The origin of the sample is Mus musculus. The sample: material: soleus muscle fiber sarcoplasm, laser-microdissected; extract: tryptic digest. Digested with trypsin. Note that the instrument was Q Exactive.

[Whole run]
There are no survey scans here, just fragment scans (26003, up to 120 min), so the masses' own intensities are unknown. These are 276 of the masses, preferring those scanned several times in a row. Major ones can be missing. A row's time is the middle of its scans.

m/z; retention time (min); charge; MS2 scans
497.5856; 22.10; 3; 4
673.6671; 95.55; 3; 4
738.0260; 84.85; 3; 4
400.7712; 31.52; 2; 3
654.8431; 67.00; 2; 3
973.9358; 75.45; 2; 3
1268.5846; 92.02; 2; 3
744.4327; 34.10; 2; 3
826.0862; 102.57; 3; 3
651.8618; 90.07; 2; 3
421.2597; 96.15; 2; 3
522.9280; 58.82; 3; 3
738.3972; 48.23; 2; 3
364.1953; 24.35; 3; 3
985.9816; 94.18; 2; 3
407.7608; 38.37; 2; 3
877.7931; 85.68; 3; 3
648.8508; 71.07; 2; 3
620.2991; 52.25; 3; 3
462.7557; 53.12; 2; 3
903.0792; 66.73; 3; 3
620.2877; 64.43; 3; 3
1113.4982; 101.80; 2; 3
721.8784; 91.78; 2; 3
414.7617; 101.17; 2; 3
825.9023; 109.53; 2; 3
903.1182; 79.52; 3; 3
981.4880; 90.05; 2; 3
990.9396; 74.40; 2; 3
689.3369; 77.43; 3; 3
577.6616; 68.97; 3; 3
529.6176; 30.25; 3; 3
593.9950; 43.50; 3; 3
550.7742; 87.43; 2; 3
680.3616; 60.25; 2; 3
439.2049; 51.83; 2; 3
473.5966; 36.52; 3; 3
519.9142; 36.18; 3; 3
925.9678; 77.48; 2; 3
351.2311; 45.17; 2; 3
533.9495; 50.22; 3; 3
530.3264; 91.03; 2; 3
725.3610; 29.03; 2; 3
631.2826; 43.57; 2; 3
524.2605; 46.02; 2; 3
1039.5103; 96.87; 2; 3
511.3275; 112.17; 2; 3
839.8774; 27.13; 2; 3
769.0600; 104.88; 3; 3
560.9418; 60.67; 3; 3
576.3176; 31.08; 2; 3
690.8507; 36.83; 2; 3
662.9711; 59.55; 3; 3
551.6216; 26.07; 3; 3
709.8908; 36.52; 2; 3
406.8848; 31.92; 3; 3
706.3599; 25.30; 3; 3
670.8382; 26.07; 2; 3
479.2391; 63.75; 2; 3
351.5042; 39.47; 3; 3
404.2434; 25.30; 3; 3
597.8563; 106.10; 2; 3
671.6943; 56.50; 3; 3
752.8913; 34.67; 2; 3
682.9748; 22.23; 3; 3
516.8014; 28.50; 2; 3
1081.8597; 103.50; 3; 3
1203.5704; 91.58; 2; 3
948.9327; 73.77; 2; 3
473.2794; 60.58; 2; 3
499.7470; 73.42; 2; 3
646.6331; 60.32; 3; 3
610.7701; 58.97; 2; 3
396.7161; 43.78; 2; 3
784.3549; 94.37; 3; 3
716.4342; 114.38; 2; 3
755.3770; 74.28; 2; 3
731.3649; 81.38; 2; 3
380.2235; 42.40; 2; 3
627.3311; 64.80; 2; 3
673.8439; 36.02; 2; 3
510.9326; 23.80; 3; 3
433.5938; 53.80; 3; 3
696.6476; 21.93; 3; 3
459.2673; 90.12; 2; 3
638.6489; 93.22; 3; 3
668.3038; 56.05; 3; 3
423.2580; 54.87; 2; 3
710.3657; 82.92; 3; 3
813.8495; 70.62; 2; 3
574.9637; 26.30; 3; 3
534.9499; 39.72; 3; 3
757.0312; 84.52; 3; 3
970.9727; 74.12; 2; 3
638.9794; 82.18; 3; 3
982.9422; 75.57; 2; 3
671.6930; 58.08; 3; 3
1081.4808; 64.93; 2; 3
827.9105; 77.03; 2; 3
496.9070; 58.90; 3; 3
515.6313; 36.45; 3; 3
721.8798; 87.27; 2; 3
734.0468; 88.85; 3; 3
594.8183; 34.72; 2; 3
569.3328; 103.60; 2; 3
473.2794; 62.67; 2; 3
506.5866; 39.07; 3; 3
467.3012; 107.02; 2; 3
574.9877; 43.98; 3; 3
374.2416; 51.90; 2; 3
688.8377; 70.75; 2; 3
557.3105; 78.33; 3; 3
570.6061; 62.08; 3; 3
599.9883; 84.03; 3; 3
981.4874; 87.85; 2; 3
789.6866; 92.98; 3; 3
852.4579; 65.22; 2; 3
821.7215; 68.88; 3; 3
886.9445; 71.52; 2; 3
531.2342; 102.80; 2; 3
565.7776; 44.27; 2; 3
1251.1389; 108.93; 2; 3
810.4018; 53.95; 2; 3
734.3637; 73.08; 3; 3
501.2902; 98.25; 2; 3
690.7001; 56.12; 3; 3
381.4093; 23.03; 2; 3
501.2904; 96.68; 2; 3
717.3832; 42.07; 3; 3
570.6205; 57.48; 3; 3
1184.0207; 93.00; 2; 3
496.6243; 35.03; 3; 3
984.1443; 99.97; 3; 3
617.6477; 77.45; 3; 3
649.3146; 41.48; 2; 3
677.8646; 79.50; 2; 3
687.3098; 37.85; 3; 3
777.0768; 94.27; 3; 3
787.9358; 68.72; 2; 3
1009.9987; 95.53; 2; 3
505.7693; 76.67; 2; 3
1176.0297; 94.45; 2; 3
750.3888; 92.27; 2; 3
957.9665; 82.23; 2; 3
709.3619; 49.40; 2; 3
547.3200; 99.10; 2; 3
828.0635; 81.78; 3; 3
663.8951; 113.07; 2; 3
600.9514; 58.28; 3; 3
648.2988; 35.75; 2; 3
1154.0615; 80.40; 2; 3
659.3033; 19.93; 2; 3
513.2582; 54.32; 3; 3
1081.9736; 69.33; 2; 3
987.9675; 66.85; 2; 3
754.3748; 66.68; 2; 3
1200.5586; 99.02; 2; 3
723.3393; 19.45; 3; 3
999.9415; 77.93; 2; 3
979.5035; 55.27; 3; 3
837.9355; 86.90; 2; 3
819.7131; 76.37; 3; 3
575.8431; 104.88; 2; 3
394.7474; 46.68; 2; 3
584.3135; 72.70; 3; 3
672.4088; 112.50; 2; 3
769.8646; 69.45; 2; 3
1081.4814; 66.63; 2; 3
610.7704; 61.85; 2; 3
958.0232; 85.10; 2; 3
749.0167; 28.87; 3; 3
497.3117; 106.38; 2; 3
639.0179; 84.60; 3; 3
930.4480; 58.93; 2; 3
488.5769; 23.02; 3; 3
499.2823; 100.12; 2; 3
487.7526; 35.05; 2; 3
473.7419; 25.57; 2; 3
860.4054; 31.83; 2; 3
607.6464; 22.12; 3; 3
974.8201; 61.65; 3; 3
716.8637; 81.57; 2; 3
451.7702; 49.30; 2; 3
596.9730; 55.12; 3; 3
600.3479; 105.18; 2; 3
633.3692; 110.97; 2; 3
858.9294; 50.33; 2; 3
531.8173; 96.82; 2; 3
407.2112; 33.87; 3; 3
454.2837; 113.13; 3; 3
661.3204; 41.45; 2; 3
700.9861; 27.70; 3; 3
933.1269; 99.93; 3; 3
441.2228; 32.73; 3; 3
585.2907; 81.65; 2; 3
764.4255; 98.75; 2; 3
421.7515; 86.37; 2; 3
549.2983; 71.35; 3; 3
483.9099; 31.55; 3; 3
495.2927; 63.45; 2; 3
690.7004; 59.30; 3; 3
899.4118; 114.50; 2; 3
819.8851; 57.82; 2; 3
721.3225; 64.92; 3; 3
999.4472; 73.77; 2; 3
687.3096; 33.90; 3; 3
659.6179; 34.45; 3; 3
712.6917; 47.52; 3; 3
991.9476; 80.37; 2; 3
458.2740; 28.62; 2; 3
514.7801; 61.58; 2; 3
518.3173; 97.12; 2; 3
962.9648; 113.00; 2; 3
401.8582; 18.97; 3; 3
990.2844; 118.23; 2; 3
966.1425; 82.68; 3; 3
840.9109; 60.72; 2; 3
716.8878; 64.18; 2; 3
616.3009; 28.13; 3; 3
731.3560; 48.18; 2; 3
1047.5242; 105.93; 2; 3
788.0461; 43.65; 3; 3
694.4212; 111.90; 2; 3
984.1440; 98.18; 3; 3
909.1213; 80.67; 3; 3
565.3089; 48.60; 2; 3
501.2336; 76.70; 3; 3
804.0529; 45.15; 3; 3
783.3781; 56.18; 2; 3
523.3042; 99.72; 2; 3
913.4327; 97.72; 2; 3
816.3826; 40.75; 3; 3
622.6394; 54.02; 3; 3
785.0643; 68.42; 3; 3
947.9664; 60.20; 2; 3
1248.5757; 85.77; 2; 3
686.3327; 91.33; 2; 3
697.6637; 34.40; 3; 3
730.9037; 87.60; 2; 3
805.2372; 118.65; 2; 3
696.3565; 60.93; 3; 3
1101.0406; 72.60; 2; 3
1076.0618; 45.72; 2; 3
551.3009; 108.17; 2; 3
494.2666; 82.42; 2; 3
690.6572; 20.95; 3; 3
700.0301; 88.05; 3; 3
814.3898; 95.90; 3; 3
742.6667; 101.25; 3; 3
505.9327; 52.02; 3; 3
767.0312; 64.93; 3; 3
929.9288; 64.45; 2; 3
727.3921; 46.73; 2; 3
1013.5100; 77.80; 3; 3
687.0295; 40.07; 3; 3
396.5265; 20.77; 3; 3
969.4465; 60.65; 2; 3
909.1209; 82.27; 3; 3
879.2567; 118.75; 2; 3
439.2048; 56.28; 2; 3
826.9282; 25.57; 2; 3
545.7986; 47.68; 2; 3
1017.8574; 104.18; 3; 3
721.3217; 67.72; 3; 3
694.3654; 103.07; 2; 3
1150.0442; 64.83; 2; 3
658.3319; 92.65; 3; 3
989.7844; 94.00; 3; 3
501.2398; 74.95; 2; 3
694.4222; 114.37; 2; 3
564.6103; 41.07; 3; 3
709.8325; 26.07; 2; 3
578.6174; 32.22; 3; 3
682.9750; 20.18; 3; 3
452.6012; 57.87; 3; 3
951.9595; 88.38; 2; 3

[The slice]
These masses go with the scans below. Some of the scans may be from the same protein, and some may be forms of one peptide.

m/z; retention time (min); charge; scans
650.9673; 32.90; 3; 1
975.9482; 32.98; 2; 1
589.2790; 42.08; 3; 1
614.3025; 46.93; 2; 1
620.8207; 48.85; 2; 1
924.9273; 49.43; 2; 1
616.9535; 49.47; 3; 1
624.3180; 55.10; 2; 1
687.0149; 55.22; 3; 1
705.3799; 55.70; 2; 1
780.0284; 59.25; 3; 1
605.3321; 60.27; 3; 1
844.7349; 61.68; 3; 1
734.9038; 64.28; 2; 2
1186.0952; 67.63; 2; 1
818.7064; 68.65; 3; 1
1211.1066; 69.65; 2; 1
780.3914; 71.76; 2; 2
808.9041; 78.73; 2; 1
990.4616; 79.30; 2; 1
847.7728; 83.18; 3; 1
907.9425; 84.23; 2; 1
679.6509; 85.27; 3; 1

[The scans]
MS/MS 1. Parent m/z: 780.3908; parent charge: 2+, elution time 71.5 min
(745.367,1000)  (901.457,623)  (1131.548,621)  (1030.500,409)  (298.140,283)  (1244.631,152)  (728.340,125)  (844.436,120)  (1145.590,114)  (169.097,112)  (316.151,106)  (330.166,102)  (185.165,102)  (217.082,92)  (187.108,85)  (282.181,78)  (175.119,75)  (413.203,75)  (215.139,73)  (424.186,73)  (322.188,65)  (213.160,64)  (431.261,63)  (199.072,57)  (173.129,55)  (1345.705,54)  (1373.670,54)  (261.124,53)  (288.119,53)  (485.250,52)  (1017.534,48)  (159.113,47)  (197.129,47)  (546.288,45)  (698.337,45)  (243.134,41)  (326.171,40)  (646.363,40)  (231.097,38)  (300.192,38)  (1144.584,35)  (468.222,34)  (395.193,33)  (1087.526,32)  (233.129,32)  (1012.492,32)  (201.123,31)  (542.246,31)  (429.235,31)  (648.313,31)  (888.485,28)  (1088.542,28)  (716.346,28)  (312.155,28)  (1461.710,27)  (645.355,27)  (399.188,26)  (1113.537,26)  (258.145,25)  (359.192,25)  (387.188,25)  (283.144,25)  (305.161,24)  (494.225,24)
Potential peptides:
- VSELTEGVPYYFR - very high, 99%
Peaks accounted for: 159.113 a2, 169.097 b2-H2O, 175.119 y1, 187.108 b2, 197.129 internal-VP, 199.072 internal-SE-H2O, 215.139 internal-LT, 217.082 internal-SE, 231.097 internal-TE, 233.129 internal-PY-CO, 243.134 internal-EL, 261.124 internal-PY, 288.119 internal-TEG, 298.140 b3-H2O, 305.161 y2-NH3, 312.155 internal-SEL-H2O, 316.151 b3, 322.188 y2, 330.166 internal-SEL, 387.188 internal-TEGV, 424.186 internal-PYY, 429.235 b4, 468.222 y3-NH3, 485.250 y3, 648.313 y4, 698.337 b7-H2O, 716.346 b7, 728.340 y5-NH3, 745.367 y5, 844.436 y6, 901.457 y7, 1012.492 y8-H2O, 1030.500 y8, 1113.537 y9-H2O, 1131.548 y9, 1244.631 y10, 1373.670 y11
Probable co-eluting peptide: LVSIGAEEIVDGNLK/2 at m/z 778.93, with 213.160 b2, 300.192 b3, 431.261 y4, 546.288 y5, 645.355 y6, 1144.584 y11

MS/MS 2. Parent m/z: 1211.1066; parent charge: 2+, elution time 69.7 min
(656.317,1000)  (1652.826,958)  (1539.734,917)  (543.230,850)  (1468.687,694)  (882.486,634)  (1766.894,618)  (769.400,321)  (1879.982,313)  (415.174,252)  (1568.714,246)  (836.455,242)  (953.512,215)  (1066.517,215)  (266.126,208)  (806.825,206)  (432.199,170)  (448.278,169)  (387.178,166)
Potential peptides:
- GGYHQLIIASVTDDDATVYQVR - high, 90%
Peaks accounted for: 266.126 internal-HQ, 387.178 a4, 415.174 b4, 543.230 b5, 656.317 b6, 769.400 b7, 836.455 y7, 882.486 b8, 953.512 b9, 1066.517 y9, 1468.687 y13, 1539.734 y14, 1568.714 b15-NH3, 1652.826 y15

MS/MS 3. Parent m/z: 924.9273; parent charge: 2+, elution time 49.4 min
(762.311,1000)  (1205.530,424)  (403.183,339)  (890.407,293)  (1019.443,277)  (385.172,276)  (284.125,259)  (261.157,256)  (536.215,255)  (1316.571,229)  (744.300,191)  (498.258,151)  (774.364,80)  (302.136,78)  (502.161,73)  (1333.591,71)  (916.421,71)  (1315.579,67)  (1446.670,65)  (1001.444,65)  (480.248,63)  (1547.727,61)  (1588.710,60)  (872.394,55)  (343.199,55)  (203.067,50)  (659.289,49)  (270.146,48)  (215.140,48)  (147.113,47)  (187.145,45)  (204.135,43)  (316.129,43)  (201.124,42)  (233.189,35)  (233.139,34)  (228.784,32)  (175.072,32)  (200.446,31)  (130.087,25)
Potential peptides:
- DSVTLQWEKPEC[+57.0215]DGGK - very high, 99%
Peaks accounted for: 130.087 y1-NH3, 147.113 y1, 175.072 a2, 187.145 internal-TL-CO, 201.124 internal-VT, 203.067 b2, 204.135 y2, 215.140 internal-TL, 261.157 y3, 284.125 b3-H2O, 302.136 b3, 316.129 internal-WE, 343.199 internal-TLQ, 385.172 b4-H2O, 403.183 b4, 498.258 b5-H2O, 502.161 internal-PEC[+57.0215]D, 536.215 y5, 744.300 y7-H2O, 762.311 y7, 774.364 y13++, 872.394 y8-H2O, 890.407 y8, 916.421 precursor-NH3++, 1001.444 y9-H2O, 1019.443 y9, 1205.530 y10, 1315.579 y11-H2O, 1316.571 y11-NH3, 1333.591 y11, 1446.670 y12, 1547.727 y13, 1588.710 b13

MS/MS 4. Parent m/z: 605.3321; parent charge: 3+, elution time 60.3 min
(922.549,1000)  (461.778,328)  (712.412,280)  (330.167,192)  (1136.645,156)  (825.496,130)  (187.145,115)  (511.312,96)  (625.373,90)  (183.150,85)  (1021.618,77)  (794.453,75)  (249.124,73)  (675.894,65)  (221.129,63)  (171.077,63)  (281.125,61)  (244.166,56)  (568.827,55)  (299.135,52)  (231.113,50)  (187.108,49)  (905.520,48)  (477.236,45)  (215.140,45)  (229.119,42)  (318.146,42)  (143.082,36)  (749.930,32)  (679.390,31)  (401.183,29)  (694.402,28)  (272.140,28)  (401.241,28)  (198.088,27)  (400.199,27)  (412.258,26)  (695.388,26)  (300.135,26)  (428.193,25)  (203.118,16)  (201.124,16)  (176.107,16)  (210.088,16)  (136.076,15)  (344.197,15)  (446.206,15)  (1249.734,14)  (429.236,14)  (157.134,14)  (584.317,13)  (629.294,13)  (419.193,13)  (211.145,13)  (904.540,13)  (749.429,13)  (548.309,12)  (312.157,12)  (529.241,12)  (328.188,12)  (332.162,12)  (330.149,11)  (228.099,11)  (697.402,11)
Potential peptides:
- AGSTFTIDVPISGRPAPK - very high, 99%
Peaks accounted for: 183.150 internal-PI-CO, 187.145 internal-TI-CO, 198.088 b3-H2O, 201.124 internal-IS, 211.145 internal-PI, 215.140 internal-TI, 221.129 internal-TF-CO, 229.119 internal-ID, 231.113 internal-TF-H2O, 244.166 y2, 249.124 internal-TF, 299.135 b4-H2O, 312.157 internal-DVP, 328.188 internal-IDV, 330.167 internal-TID, 412.258 y4, 429.236 internal-TIDV, 446.206 b5-H2O, 461.778 y9++, 477.236 internal-FTID, 511.312 y10++, 568.827 y11++, 675.894 y13++, 694.402 y7-H2O, 695.388 y7-NH3, 712.412 y7, 749.429 y14++, 825.496 y8, 904.540 y9-H2O, 905.520 y9-NH3, 922.549 y9, 1021.618 y10, 1136.645 y11, 1249.734 y12

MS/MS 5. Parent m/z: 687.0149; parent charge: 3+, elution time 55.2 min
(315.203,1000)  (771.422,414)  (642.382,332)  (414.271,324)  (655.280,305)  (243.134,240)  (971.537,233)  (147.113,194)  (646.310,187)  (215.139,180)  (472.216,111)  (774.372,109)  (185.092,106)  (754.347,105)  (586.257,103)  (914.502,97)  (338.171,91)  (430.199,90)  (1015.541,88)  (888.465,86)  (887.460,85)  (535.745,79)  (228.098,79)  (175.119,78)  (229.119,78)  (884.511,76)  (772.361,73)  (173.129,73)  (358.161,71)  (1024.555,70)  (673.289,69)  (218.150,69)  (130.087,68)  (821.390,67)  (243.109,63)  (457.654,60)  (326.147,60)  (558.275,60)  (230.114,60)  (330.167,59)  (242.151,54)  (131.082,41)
Potential peptides:
- [+57.0215]-ATNQGGSVSGTASLEVEVPAK - moderate, 70%
Peaks accounted for: 130.087 y1-NH3, 147.113 y1, 215.139 internal-LE-CO, 218.150 y2, 229.119 internal-EV, 230.114 b2, 243.109 internal-NQ, 243.134 internal-LE, 315.203 y3, 326.147 b3-H2O, 330.167 internal-SLE, 358.161 internal-EVE, 414.271 y4, 472.216 b4, 586.257 b6, 642.382 y6, 655.280 b7-H2O, 673.289 b7, 754.347 b8-H2O, 771.422 y7, 772.361 b8, 884.511 y8, 971.537 y9

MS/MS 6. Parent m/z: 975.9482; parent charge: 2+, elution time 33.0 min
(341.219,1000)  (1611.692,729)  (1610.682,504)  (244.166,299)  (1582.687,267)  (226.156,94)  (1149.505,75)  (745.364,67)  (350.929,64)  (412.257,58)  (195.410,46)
Potential peptides:
- GSESTGPVTC[+57.0215]RDEYAPPK - low, 60%
Peaks accounted for: 226.156 y2-H2O, 244.166 y2, 341.219 y3, 412.257 y4, 745.364 y13++, 1582.687 a15, 1610.682 b15, 1611.692 b15 M+1

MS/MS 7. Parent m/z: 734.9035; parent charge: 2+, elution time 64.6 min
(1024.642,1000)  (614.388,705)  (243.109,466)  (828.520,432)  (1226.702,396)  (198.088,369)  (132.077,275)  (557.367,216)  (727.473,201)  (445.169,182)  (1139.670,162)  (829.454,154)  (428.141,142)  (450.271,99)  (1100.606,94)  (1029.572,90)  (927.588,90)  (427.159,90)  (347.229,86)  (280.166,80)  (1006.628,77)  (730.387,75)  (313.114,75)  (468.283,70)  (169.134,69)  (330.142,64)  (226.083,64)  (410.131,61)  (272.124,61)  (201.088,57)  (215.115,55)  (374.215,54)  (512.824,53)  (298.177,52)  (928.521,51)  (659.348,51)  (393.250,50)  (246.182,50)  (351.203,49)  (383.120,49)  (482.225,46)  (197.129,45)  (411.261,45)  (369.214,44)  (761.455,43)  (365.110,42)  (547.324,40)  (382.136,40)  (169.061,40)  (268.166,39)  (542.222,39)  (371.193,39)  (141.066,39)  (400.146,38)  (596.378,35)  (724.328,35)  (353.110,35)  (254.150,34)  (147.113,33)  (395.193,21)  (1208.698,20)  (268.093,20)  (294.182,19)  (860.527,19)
Potential peptides:
- [+57.0215]-GQSDPVTIGPLTVK - moderate, 65%
Peaks accounted for: 147.113 y1, 169.134 internal-PV-CO, 197.129 internal-PV, 215.115 a2, 226.083 b2-NH3, 243.109 b2, 246.182 y2, 268.166 internal-IGP, 280.166 internal-PVT-H2O, 298.177 internal-PVT, 313.114 b3-NH3, 330.142 b3, 347.229 y3, 369.214 internal-TIGP, 411.261 internal-PVTI, 427.159 b4-H2O, 428.141 b4-NH3, 445.169 b4, 468.283 internal-PVTIG, 512.824 y10++, 542.222 b5, 557.367 y5, 596.378 y6-H2O, 614.388 y6, 724.328 b7-H2O, 727.473 y7, 828.520 y8, 927.588 y9, 1006.628 y10-H2O, 1024.642 y10, 1139.670 y11, 1208.698 y12-H2O, 1226.702 y12

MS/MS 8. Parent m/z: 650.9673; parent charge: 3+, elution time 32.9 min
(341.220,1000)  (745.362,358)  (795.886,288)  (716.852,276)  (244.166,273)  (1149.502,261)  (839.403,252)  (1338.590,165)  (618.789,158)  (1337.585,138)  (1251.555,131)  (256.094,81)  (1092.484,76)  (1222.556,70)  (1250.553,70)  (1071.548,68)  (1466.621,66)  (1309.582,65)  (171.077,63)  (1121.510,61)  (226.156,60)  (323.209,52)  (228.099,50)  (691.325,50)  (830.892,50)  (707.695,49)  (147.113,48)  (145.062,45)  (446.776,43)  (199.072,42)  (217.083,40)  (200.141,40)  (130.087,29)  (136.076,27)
Potential peptides:
- GSESTGPVTC[+57.0215]RDEYAPPK - very high, 99%
Peaks accounted for: 130.087 y1-NH3, 136.076 imm. Y, 145.062 b2, 147.113 y1, 199.072 internal-SE-H2O, 217.083 internal-SE, 226.156 y2-H2O, 244.166 y2, 256.094 b3-H2O, 323.209 y3-H2O, 341.220 y3, 618.789 y10++, 716.852 y12++, 745.362 y13++, 795.886 y14++, 830.892 y15-NH3++, 839.403 y15++

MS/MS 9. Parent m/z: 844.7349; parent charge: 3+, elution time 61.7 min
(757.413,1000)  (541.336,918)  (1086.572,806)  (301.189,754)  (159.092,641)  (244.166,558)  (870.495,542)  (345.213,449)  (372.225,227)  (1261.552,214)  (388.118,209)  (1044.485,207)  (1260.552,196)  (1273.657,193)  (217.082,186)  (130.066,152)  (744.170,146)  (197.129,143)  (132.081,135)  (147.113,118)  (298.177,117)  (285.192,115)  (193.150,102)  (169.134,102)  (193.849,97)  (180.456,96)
Potential peptides:
- [+57.0215]-VKC[+57.0215]ENLGGESEWSEISEPVTPK - very low, 30%
- VK[+57.0215]C[+57.0215]ENLGGESEWSEISEPVTPK - very low, 5%
Peaks accounted for under the best match: 147.113 y1, 159.092 imm. W, 169.134 internal-PV-CO, 197.129 internal-PV, 217.082 internal-ES, 244.166 y2, 285.192 b2, 298.177 internal-PVT, 345.213 y3, 541.336 y5, 757.413 y7, 870.495 y8, 1044.485 b9, 1086.572 y10, 1260.552 b11, 1261.552 b11 M+1

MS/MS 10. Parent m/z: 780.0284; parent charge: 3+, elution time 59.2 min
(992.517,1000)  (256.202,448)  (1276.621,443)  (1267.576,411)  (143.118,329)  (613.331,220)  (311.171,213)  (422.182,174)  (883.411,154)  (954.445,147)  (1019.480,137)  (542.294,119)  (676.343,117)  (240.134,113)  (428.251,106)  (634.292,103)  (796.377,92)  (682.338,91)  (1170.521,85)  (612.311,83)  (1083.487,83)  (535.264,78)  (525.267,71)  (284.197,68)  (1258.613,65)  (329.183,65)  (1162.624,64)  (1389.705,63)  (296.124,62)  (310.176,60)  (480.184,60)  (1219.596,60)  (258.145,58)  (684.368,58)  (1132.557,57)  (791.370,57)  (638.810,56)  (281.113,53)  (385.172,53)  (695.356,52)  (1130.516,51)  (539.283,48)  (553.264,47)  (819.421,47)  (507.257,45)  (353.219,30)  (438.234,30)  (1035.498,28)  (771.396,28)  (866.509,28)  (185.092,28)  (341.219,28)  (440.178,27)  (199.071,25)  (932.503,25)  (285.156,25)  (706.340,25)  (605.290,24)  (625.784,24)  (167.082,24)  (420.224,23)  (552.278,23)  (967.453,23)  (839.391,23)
Potential peptides:
- [+57.0215]-VTAVNAAGNSEPSEASNFISC[+57.0215]R - moderate, 70%
Peaks accounted for: 240.134 b2-H2O, 258.145 b2, 285.156 internal-AVN, 311.171 b3-H2O, 329.183 b3, 385.172 internal-PSEA, 422.182 y3, 428.251 b4, 525.267 b5-NH3, 535.264 y4, 542.294 b5, 613.331 b6, 634.292 y11++, 682.338 y5, 684.368 b7, 796.377 y6, 883.411 y7, 954.445 y8, 1083.487 y9, 1170.521 y10, 1267.576 y11

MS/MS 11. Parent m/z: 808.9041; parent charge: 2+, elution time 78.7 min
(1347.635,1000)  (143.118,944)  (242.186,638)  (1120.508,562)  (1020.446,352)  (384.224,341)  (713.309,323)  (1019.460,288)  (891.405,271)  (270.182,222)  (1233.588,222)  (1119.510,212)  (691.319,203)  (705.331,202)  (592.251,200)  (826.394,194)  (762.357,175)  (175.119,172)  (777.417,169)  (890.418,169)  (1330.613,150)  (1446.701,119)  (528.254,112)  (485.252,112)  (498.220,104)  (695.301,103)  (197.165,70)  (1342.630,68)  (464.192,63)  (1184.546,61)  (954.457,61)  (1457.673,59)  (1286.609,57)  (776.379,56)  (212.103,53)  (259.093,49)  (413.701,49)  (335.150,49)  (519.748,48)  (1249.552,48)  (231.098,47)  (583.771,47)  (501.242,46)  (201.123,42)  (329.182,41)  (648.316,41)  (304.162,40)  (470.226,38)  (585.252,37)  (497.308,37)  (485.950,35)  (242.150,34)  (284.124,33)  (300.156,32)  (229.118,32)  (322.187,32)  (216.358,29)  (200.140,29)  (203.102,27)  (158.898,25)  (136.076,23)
Potential peptides:
- [+57.0215]-IVNLTENAGYYFR - moderate, 75%
Peaks accounted for: 136.076 imm. Y, 143.118 a1, 175.119 y1, 203.102 internal-TE-CO, 231.098 internal-TE, 242.186 a2, 270.182 b2, 322.187 y2, 329.182 internal-NLT, 384.224 b3, 485.252 y3, 497.308 b4, 648.316 y4, 705.331 y5, 776.379 y6, 890.418 y7, 1019.460 y8, 1120.508 y9, 1233.588 y10, 1330.613 y11-NH3, 1347.635 y11, 1446.701 y12

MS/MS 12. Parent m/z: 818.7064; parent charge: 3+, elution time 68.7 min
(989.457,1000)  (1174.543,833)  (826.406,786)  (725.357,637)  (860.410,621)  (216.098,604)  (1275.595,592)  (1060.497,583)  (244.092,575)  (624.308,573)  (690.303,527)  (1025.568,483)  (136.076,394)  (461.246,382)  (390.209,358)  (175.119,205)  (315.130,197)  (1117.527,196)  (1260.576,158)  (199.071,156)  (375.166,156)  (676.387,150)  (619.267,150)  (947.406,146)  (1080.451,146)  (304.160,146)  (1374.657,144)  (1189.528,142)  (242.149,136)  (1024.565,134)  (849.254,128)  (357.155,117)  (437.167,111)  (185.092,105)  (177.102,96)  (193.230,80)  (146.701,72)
Potential peptides:
- [+57.0215]-GEASDYATLDVTGGAYTTYASQR - low, 40%
- GE[+57.0215]ASDYATLDVTGGAYTTYASQR - very low, 25%
Peaks accounted for under the best match: 136.076 imm. Y, 175.119 y1, 216.098 a2, 244.092 b2, 315.130 b3, 390.209 y3, 437.167 internal-ASDY, 461.246 y4, 624.308 y5, 725.357 y6, 826.406 y7, 947.406 b9-H2O, 1060.497 y9, 1080.451 b10, 1117.527 y10, 1174.543 y11, 1275.595 y12, 1374.657 y13

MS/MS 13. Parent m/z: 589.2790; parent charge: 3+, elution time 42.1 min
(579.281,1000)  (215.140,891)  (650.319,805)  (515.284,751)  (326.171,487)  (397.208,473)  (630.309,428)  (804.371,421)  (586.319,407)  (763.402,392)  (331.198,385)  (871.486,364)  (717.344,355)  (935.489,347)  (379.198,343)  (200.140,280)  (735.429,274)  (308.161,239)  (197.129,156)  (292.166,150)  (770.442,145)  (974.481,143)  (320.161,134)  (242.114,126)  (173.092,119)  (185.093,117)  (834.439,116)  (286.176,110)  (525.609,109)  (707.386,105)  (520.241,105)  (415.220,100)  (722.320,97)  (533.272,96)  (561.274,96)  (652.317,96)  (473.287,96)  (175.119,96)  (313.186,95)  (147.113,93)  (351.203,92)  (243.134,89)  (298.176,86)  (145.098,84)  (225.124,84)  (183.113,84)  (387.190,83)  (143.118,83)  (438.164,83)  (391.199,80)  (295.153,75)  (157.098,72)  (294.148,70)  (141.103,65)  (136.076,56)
Potential peptides:
- [+57.0215]-VYAENSAGLSSPSDPSK - moderate, 70%
Peaks accounted for: 136.076 imm. Y, 147.113 y1, 157.098 b1, 292.166 a2, 313.186 y3-H2O, 320.161 b2, 331.198 y3, 391.199 b3, 520.241 b4, 630.309 y6, 717.344 y7, 804.371 y8, 974.481 y10

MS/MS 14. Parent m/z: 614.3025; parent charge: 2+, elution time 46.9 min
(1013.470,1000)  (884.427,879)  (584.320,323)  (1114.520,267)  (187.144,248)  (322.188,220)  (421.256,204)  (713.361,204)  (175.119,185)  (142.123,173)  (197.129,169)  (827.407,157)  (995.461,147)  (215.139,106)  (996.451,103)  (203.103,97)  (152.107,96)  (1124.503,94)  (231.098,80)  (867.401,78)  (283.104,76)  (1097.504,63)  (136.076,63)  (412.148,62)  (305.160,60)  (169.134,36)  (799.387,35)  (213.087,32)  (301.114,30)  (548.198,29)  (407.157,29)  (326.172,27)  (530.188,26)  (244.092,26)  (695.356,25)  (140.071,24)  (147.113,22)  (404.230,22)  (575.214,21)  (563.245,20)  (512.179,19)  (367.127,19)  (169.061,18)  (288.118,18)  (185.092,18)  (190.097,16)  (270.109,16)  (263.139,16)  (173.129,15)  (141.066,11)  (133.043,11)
Potential peptides:
- LTEGNEYVFR - very high, 99%
Peaks accounted for: 136.076 imm. Y, 175.119 y1, 187.144 a2, 197.129 b2-H2O, 203.103 internal-TE-CO, 213.087 internal-TE-H2O, 215.139 b2, 231.098 internal-TE, 244.092 internal-NE, 263.139 internal-YV, 270.109 internal-TEG-H2O, 283.104 internal-EGN-H2O, 288.118 internal-TEG, 301.114 internal-EGN, 305.160 y2-NH3, 322.188 y2, 326.172 b3-H2O, 404.230 y3-NH3, 407.157 internal-NEY, 421.256 y3, 584.320 y4, 695.356 y5-H2O, 713.361 y5, 827.407 y6, 867.401 y7-NH3, 884.427 y7, 995.461 y8-H2O, 996.451 y8-NH3, 1013.470 y8, 1114.520 y9

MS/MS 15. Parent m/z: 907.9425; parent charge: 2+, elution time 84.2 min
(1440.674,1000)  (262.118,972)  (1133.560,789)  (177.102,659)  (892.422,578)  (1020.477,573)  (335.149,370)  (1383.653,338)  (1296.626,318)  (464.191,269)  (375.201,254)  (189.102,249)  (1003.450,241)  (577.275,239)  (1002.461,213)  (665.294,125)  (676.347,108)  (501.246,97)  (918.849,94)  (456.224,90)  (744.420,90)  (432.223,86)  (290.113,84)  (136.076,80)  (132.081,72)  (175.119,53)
Potential peptides:
- [+57.0215]-FGIGSYLQSEVIEC[+57.0215]R - moderate, 70%
Peaks accounted for: 136.076 imm. Y, 175.119 y1, 177.102 a1, 262.118 b2, 335.149 y2, 375.201 b3, 432.223 b4, 464.191 y3, 501.246 b5-H2O, 577.275 y4, 676.347 y5, 892.422 y7, 1002.461 y8-H2O, 1003.450 y8-NH3, 1020.477 y8, 1133.560 y9, 1296.626 y10, 1383.653 y11, 1440.674 y12

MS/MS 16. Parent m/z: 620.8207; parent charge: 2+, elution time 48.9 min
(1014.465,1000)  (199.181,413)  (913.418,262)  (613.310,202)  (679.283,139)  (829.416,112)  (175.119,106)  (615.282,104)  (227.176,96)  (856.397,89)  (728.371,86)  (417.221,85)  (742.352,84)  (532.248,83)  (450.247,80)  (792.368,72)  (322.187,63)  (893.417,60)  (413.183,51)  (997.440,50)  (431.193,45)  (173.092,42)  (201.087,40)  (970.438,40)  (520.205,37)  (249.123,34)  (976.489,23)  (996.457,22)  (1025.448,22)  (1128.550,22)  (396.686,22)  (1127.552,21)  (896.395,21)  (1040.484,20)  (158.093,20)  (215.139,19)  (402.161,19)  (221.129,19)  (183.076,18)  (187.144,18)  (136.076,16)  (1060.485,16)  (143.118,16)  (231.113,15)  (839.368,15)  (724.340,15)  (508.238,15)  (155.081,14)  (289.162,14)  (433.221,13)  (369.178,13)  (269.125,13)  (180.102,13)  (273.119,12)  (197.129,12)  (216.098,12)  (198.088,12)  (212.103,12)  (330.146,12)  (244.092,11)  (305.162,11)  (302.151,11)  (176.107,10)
Potential peptides:
- LITGNEYQFR - very high, 99%
Peaks accounted for: 136.076 imm. Y, 158.093 y1-NH3, 175.119 y1, 187.144 internal-IT-CO, 197.129 internal-IT-H2O, 199.181 a2, 215.139 internal-IT, 216.098 internal-NE-CO, 227.176 b2, 244.092 internal-NE, 273.119 internal-TGN, 305.162 y2-NH3, 322.187 y2, 402.161 internal-TGNE, 433.221 y3-NH3, 450.247 y3, 613.310 y4, 724.340 y5-H2O, 742.352 y5, 839.368 y6-NH3, 856.397 y6, 896.395 y7-NH3, 913.418 y7, 996.457 y8-H2O, 997.440 y8-NH3, 1014.465 y8, 1127.552 y9, 1128.550 y9 M+1
Probable co-eluting peptide: EAFTIM[+15.9949]DQNR/2 at m/z 620.78, with 201.087 b2, 289.162 y2, 417.221 y3, 532.248 y4, 679.283 y5, 792.368 y6, 893.417 y7, 1040.484 y8

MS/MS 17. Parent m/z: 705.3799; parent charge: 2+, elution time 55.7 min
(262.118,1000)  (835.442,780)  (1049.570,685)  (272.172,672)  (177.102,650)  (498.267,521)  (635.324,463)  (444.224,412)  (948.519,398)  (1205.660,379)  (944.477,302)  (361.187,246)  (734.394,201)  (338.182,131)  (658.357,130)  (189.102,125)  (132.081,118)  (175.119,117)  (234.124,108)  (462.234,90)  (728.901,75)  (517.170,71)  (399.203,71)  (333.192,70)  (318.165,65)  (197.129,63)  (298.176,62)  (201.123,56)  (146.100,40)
Potential peptides:
- [+57.0215]-FGVTITVHPEPR - high, 90%
Peaks accounted for: 175.119 y1, 177.102 a1, 201.123 internal-VT, 234.124 a2, 262.118 b2, 272.172 y2, 333.192 a3, 338.182 internal-TVH, 361.187 b3, 444.224 b4-H2O, 462.234 b4, 498.267 y4, 635.324 y5, 658.357 b6-H2O, 734.394 y6, 835.442 y7, 948.519 y8, 1049.570 y9, 1205.660 y11

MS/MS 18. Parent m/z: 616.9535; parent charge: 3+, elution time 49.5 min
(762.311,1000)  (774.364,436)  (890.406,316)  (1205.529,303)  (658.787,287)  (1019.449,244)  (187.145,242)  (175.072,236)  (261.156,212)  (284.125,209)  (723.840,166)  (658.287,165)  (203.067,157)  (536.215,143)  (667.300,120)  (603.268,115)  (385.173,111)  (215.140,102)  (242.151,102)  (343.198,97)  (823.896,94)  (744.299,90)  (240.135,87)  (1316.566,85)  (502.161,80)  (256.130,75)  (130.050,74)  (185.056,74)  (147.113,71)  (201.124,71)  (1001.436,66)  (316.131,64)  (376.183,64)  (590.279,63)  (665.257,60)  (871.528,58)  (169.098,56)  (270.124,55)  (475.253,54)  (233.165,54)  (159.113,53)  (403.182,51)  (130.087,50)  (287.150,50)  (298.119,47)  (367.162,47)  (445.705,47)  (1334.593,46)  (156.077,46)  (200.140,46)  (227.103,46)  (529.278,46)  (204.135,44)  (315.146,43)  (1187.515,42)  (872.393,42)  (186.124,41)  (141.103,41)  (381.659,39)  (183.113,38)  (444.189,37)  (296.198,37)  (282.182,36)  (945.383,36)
Same neutral mass as scan 3, at another charge and at about the same time. Recurring here: that scan's y2, y3, y5, y7, y8, y9, y10 and y13++.
Potential peptides:
- DSVTLQWEKPEC[+57.0215]DGGK - very high, 99%
Peaks accounted for: 130.087 y1-NH3, 147.113 y1, 175.072 a2, 183.113 internal-VT-H2O, 185.056 b2-H2O, 186.124 y2-H2O, 187.145 internal-TL-CO, 201.124 internal-VT, 203.067 b2, 204.135 y2, 215.140 internal-TL, 227.103 internal-PE, 242.151 internal-LQ, 261.156 y3, 284.125 b3-H2O, 287.150 internal-QW-CO, 298.119 internal-WE-H2O, 315.146 internal-QW, 316.131 internal-WE, 343.198 internal-TLQ, 376.183 y4, 381.659 y7++, 385.173 b4-H2O, 403.182 b4, 444.189 internal-QWE, 445.705 y8++, 502.161 internal-PEC[+57.0215]D, 529.278 internal-TLQW, 536.215 y5, 603.268 y10++, 658.287 y11-H2O++, 658.787 y11-NH3++, 665.257 y6, 667.300 y11++, 723.840 y12++, 744.299 y7-H2O, 762.311 y7, 774.364 y13++, 823.896 y14++, 872.393 y8-H2O, 890.406 y8, 1001.436 y9-H2O, 1019.449 y9, 1187.515 y10-H2O, 1205.529 y10, 1316.566 y11-NH3

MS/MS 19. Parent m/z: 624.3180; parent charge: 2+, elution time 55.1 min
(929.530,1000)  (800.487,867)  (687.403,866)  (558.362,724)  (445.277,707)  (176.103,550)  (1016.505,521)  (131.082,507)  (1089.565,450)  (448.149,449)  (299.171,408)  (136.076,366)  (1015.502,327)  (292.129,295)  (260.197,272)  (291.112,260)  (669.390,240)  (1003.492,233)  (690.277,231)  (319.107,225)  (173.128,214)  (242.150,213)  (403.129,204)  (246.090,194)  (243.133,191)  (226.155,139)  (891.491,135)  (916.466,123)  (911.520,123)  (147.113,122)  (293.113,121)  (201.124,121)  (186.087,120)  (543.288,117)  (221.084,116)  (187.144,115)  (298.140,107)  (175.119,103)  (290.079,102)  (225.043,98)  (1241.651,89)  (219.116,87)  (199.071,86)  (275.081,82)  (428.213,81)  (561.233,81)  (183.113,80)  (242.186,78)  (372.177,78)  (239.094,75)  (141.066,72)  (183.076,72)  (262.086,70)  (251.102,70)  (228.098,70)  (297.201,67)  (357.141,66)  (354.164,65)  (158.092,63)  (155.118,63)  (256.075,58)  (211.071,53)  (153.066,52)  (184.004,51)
Potential peptides:
- [+57.0215]-TC[+57.0215]EIEIGQLK - high, 85%
Peaks accounted for: 131.082 a1, 147.113 y1, 158.092 internal-GQ-CO, 186.087 internal-GQ, 242.150 internal-QL, 242.186 y2-H2O, 243.133 internal-EI, 260.197 y2, 262.086 internal-C[+57.0215]E-CO, 290.079 internal-C[+57.0215]E, 291.112 a2, 299.171 internal-IGQ, 319.107 b2, 354.164 internal-EIE-H2O, 372.177 internal-EIE, 428.213 internal-EIGQ, 445.277 y4, 448.149 b3, 558.362 y5, 561.233 b4, 669.390 y6-H2O, 687.403 y6, 690.277 b5, 800.487 y7, 911.520 y8-H2O, 929.530 y8, 1089.565 y9

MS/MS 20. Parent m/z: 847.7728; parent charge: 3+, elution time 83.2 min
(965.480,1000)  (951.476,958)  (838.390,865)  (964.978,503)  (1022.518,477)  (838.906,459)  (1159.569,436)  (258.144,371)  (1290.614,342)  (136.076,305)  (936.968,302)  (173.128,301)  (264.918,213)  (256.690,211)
Potential peptides:
- VASIEIGPVSGQIMHAIGEEGGYVK - high, 90%
Peaks accounted for: 136.076 imm. Y, 258.144 b3, 838.390 y8, 936.968 b19-NH3++, 951.476 y9, 964.978 y19++, 965.480 y19++ M+1, 1022.518 y10, 1159.569 y11, 1290.614 y12

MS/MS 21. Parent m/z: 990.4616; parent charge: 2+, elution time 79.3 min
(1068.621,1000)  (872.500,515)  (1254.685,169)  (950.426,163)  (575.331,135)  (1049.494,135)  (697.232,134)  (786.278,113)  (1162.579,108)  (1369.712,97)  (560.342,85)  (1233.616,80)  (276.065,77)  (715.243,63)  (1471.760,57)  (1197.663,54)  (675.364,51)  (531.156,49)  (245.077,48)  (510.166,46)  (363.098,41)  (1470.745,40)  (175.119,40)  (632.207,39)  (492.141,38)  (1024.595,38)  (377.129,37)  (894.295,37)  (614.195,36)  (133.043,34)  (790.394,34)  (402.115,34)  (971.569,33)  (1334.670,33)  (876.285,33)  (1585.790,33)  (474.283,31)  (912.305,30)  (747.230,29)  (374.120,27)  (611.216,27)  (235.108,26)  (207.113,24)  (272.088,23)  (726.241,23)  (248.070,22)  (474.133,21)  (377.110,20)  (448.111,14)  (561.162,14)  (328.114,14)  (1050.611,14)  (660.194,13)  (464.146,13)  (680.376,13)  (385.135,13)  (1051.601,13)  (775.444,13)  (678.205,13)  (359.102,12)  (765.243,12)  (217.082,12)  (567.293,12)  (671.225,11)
Potential peptides:
- FSC[+57.0215]DTDGEPVPTVTWLR - very high, 99%
Peaks accounted for: 133.043 imm. C(cam), 175.119 y1, 207.113 a2, 217.082 internal-DT, 235.108 b2, 248.070 internal-SC[+57.0215], 276.065 internal-C[+57.0215]D, 363.098 internal-SC[+57.0215]D, 377.129 b3-H2O, 464.146 internal-SC[+57.0215]DT, 474.283 y3, 492.141 internal-C[+57.0215]DTD, 510.166 b4, 575.331 y4, 611.216 b5, 726.241 b6, 775.444 y6, 872.500 y7, 894.295 b8-H2O, 912.305 b8, 971.569 y8, 1050.611 y9-H2O, 1051.601 y9-NH3, 1068.621 y9, 1197.663 y10, 1254.685 y11, 1369.712 y12, 1585.790 y14

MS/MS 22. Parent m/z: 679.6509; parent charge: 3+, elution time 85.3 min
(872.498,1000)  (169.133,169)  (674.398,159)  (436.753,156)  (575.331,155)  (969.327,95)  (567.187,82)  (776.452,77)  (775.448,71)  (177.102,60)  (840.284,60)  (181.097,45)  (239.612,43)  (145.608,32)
Potential peptides:
- [+57.0215]-FSC[+57.0215]DTDGEPVPTVTWLR - very low, 35%
Peaks accounted for: 177.102 a1, 436.753 y7++, 567.187 b4, 575.331 y4, 674.398 y5, 775.448 y6, 840.284 b7, 872.498 y7, 969.327 b8

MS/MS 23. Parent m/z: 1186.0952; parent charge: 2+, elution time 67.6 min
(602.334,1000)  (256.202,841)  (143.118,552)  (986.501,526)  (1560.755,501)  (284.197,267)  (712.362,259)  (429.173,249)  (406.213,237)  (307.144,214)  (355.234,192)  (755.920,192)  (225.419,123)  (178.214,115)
Potential peptides:
- [+57.0215]-IIAQNDVGLSETSPASEPVVC[+57.0215]K - low, 40%
Peaks accounted for: 143.118 a1, 256.202 a2, 284.197 b2, 307.144 y2, 355.234 b3, 406.213 y3, 429.173 internal-AQND, 602.334 y5, 712.362 b6, 986.501 y9, 1560.755 y15

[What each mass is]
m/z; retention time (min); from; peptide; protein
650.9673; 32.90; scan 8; GSESTGPVTC[+57.0215]RDEYAPPK; Ttn
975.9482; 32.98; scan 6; GSESTGPVTC[+57.0215]RDEYAPPK (uncertain); Ttn, if the peptide is right
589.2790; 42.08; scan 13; [+57.0215]-VYAENSAGLSSPSDPSK (uncertain); Ttn, if the peptide is right
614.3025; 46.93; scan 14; LTEGNEYVFR; Ttn
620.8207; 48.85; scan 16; LITGNEYQFR; Ttn
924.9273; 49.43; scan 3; DSVTLQWEKPEC[+57.0215]DGGK; Ttn
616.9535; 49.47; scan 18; DSVTLQWEKPEC[+57.0215]DGGK; Ttn
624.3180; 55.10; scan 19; [+57.0215]-TC[+57.0215]EIEIGQLK; Ttn
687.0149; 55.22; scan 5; [+57.0215]-ATNQGGSVSGTASLEVEVPAK (uncertain); Ttn, if the peptide is right
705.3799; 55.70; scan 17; [+57.0215]-FGVTITVHPEPR; Ttn
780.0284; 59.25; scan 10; [+57.0215]-VTAVNAAGNSEPSEASNFISC[+57.0215]R (uncertain); Ttn, if the peptide is right
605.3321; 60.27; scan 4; AGSTFTIDVPISGRPAPK; Ttn
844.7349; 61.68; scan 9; [+57.0215]-VKC[+57.0215]ENLGGESEWSEISEPVTPK (only a guess); Ttn, if the peptide is right
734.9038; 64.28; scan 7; [+57.0215]-GQSDPVTIGPLTVK (uncertain); Ttn, if the peptide is right
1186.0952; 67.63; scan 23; [+57.0215]-IIAQNDVGLSETSPASEPVVC[+57.0215]K (only a guess); Ttn, if the peptide is right
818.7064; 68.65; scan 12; [+57.0215]-GEASDYATLDVTGGAYTTYASQR (only a guess); Ttn, if the peptide is right
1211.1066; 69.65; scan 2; GGYHQLIIASVTDDDATVYQVR; Ttn
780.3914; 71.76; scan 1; VSELTEGVPYYFR; Ttn
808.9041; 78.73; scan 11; [+57.0215]-IVNLTENAGYYFR (uncertain); Ttn, if the peptide is right
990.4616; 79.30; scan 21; FSC[+57.0215]DTDGEPVPTVTWLR; Ttn
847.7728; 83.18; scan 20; VASIEIGPVSGQIMHAIGEEGGYVK; Ttn
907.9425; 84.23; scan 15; [+57.0215]-FGIGSYLQSEVIEC[+57.0215]R (uncertain); Ttn, if the peptide is right
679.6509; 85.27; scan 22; [+57.0215]-FSC[+57.0215]DTDGEPVPTVTWLR (only a guess); Ttn, if the peptide is right

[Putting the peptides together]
- Scans 1, 2, 3, 4, 8, 14, 16, 17, 18, 19, 20 and 21: 11 peptides of Titin (Ttn, A2ASS6). These scans cover residues 29306-29315, 29905-29914, 30298-30310, 30450-30467, 30817-30834, 31685-31694, 32234-32249, 32771-32792, 33351-33375, 33497-33508 and 34369-34385 of its 35213 residues. Scans 5, 6, 7, 9, 10, 11, 12, 13, 15, 22 and 23 may belong here too.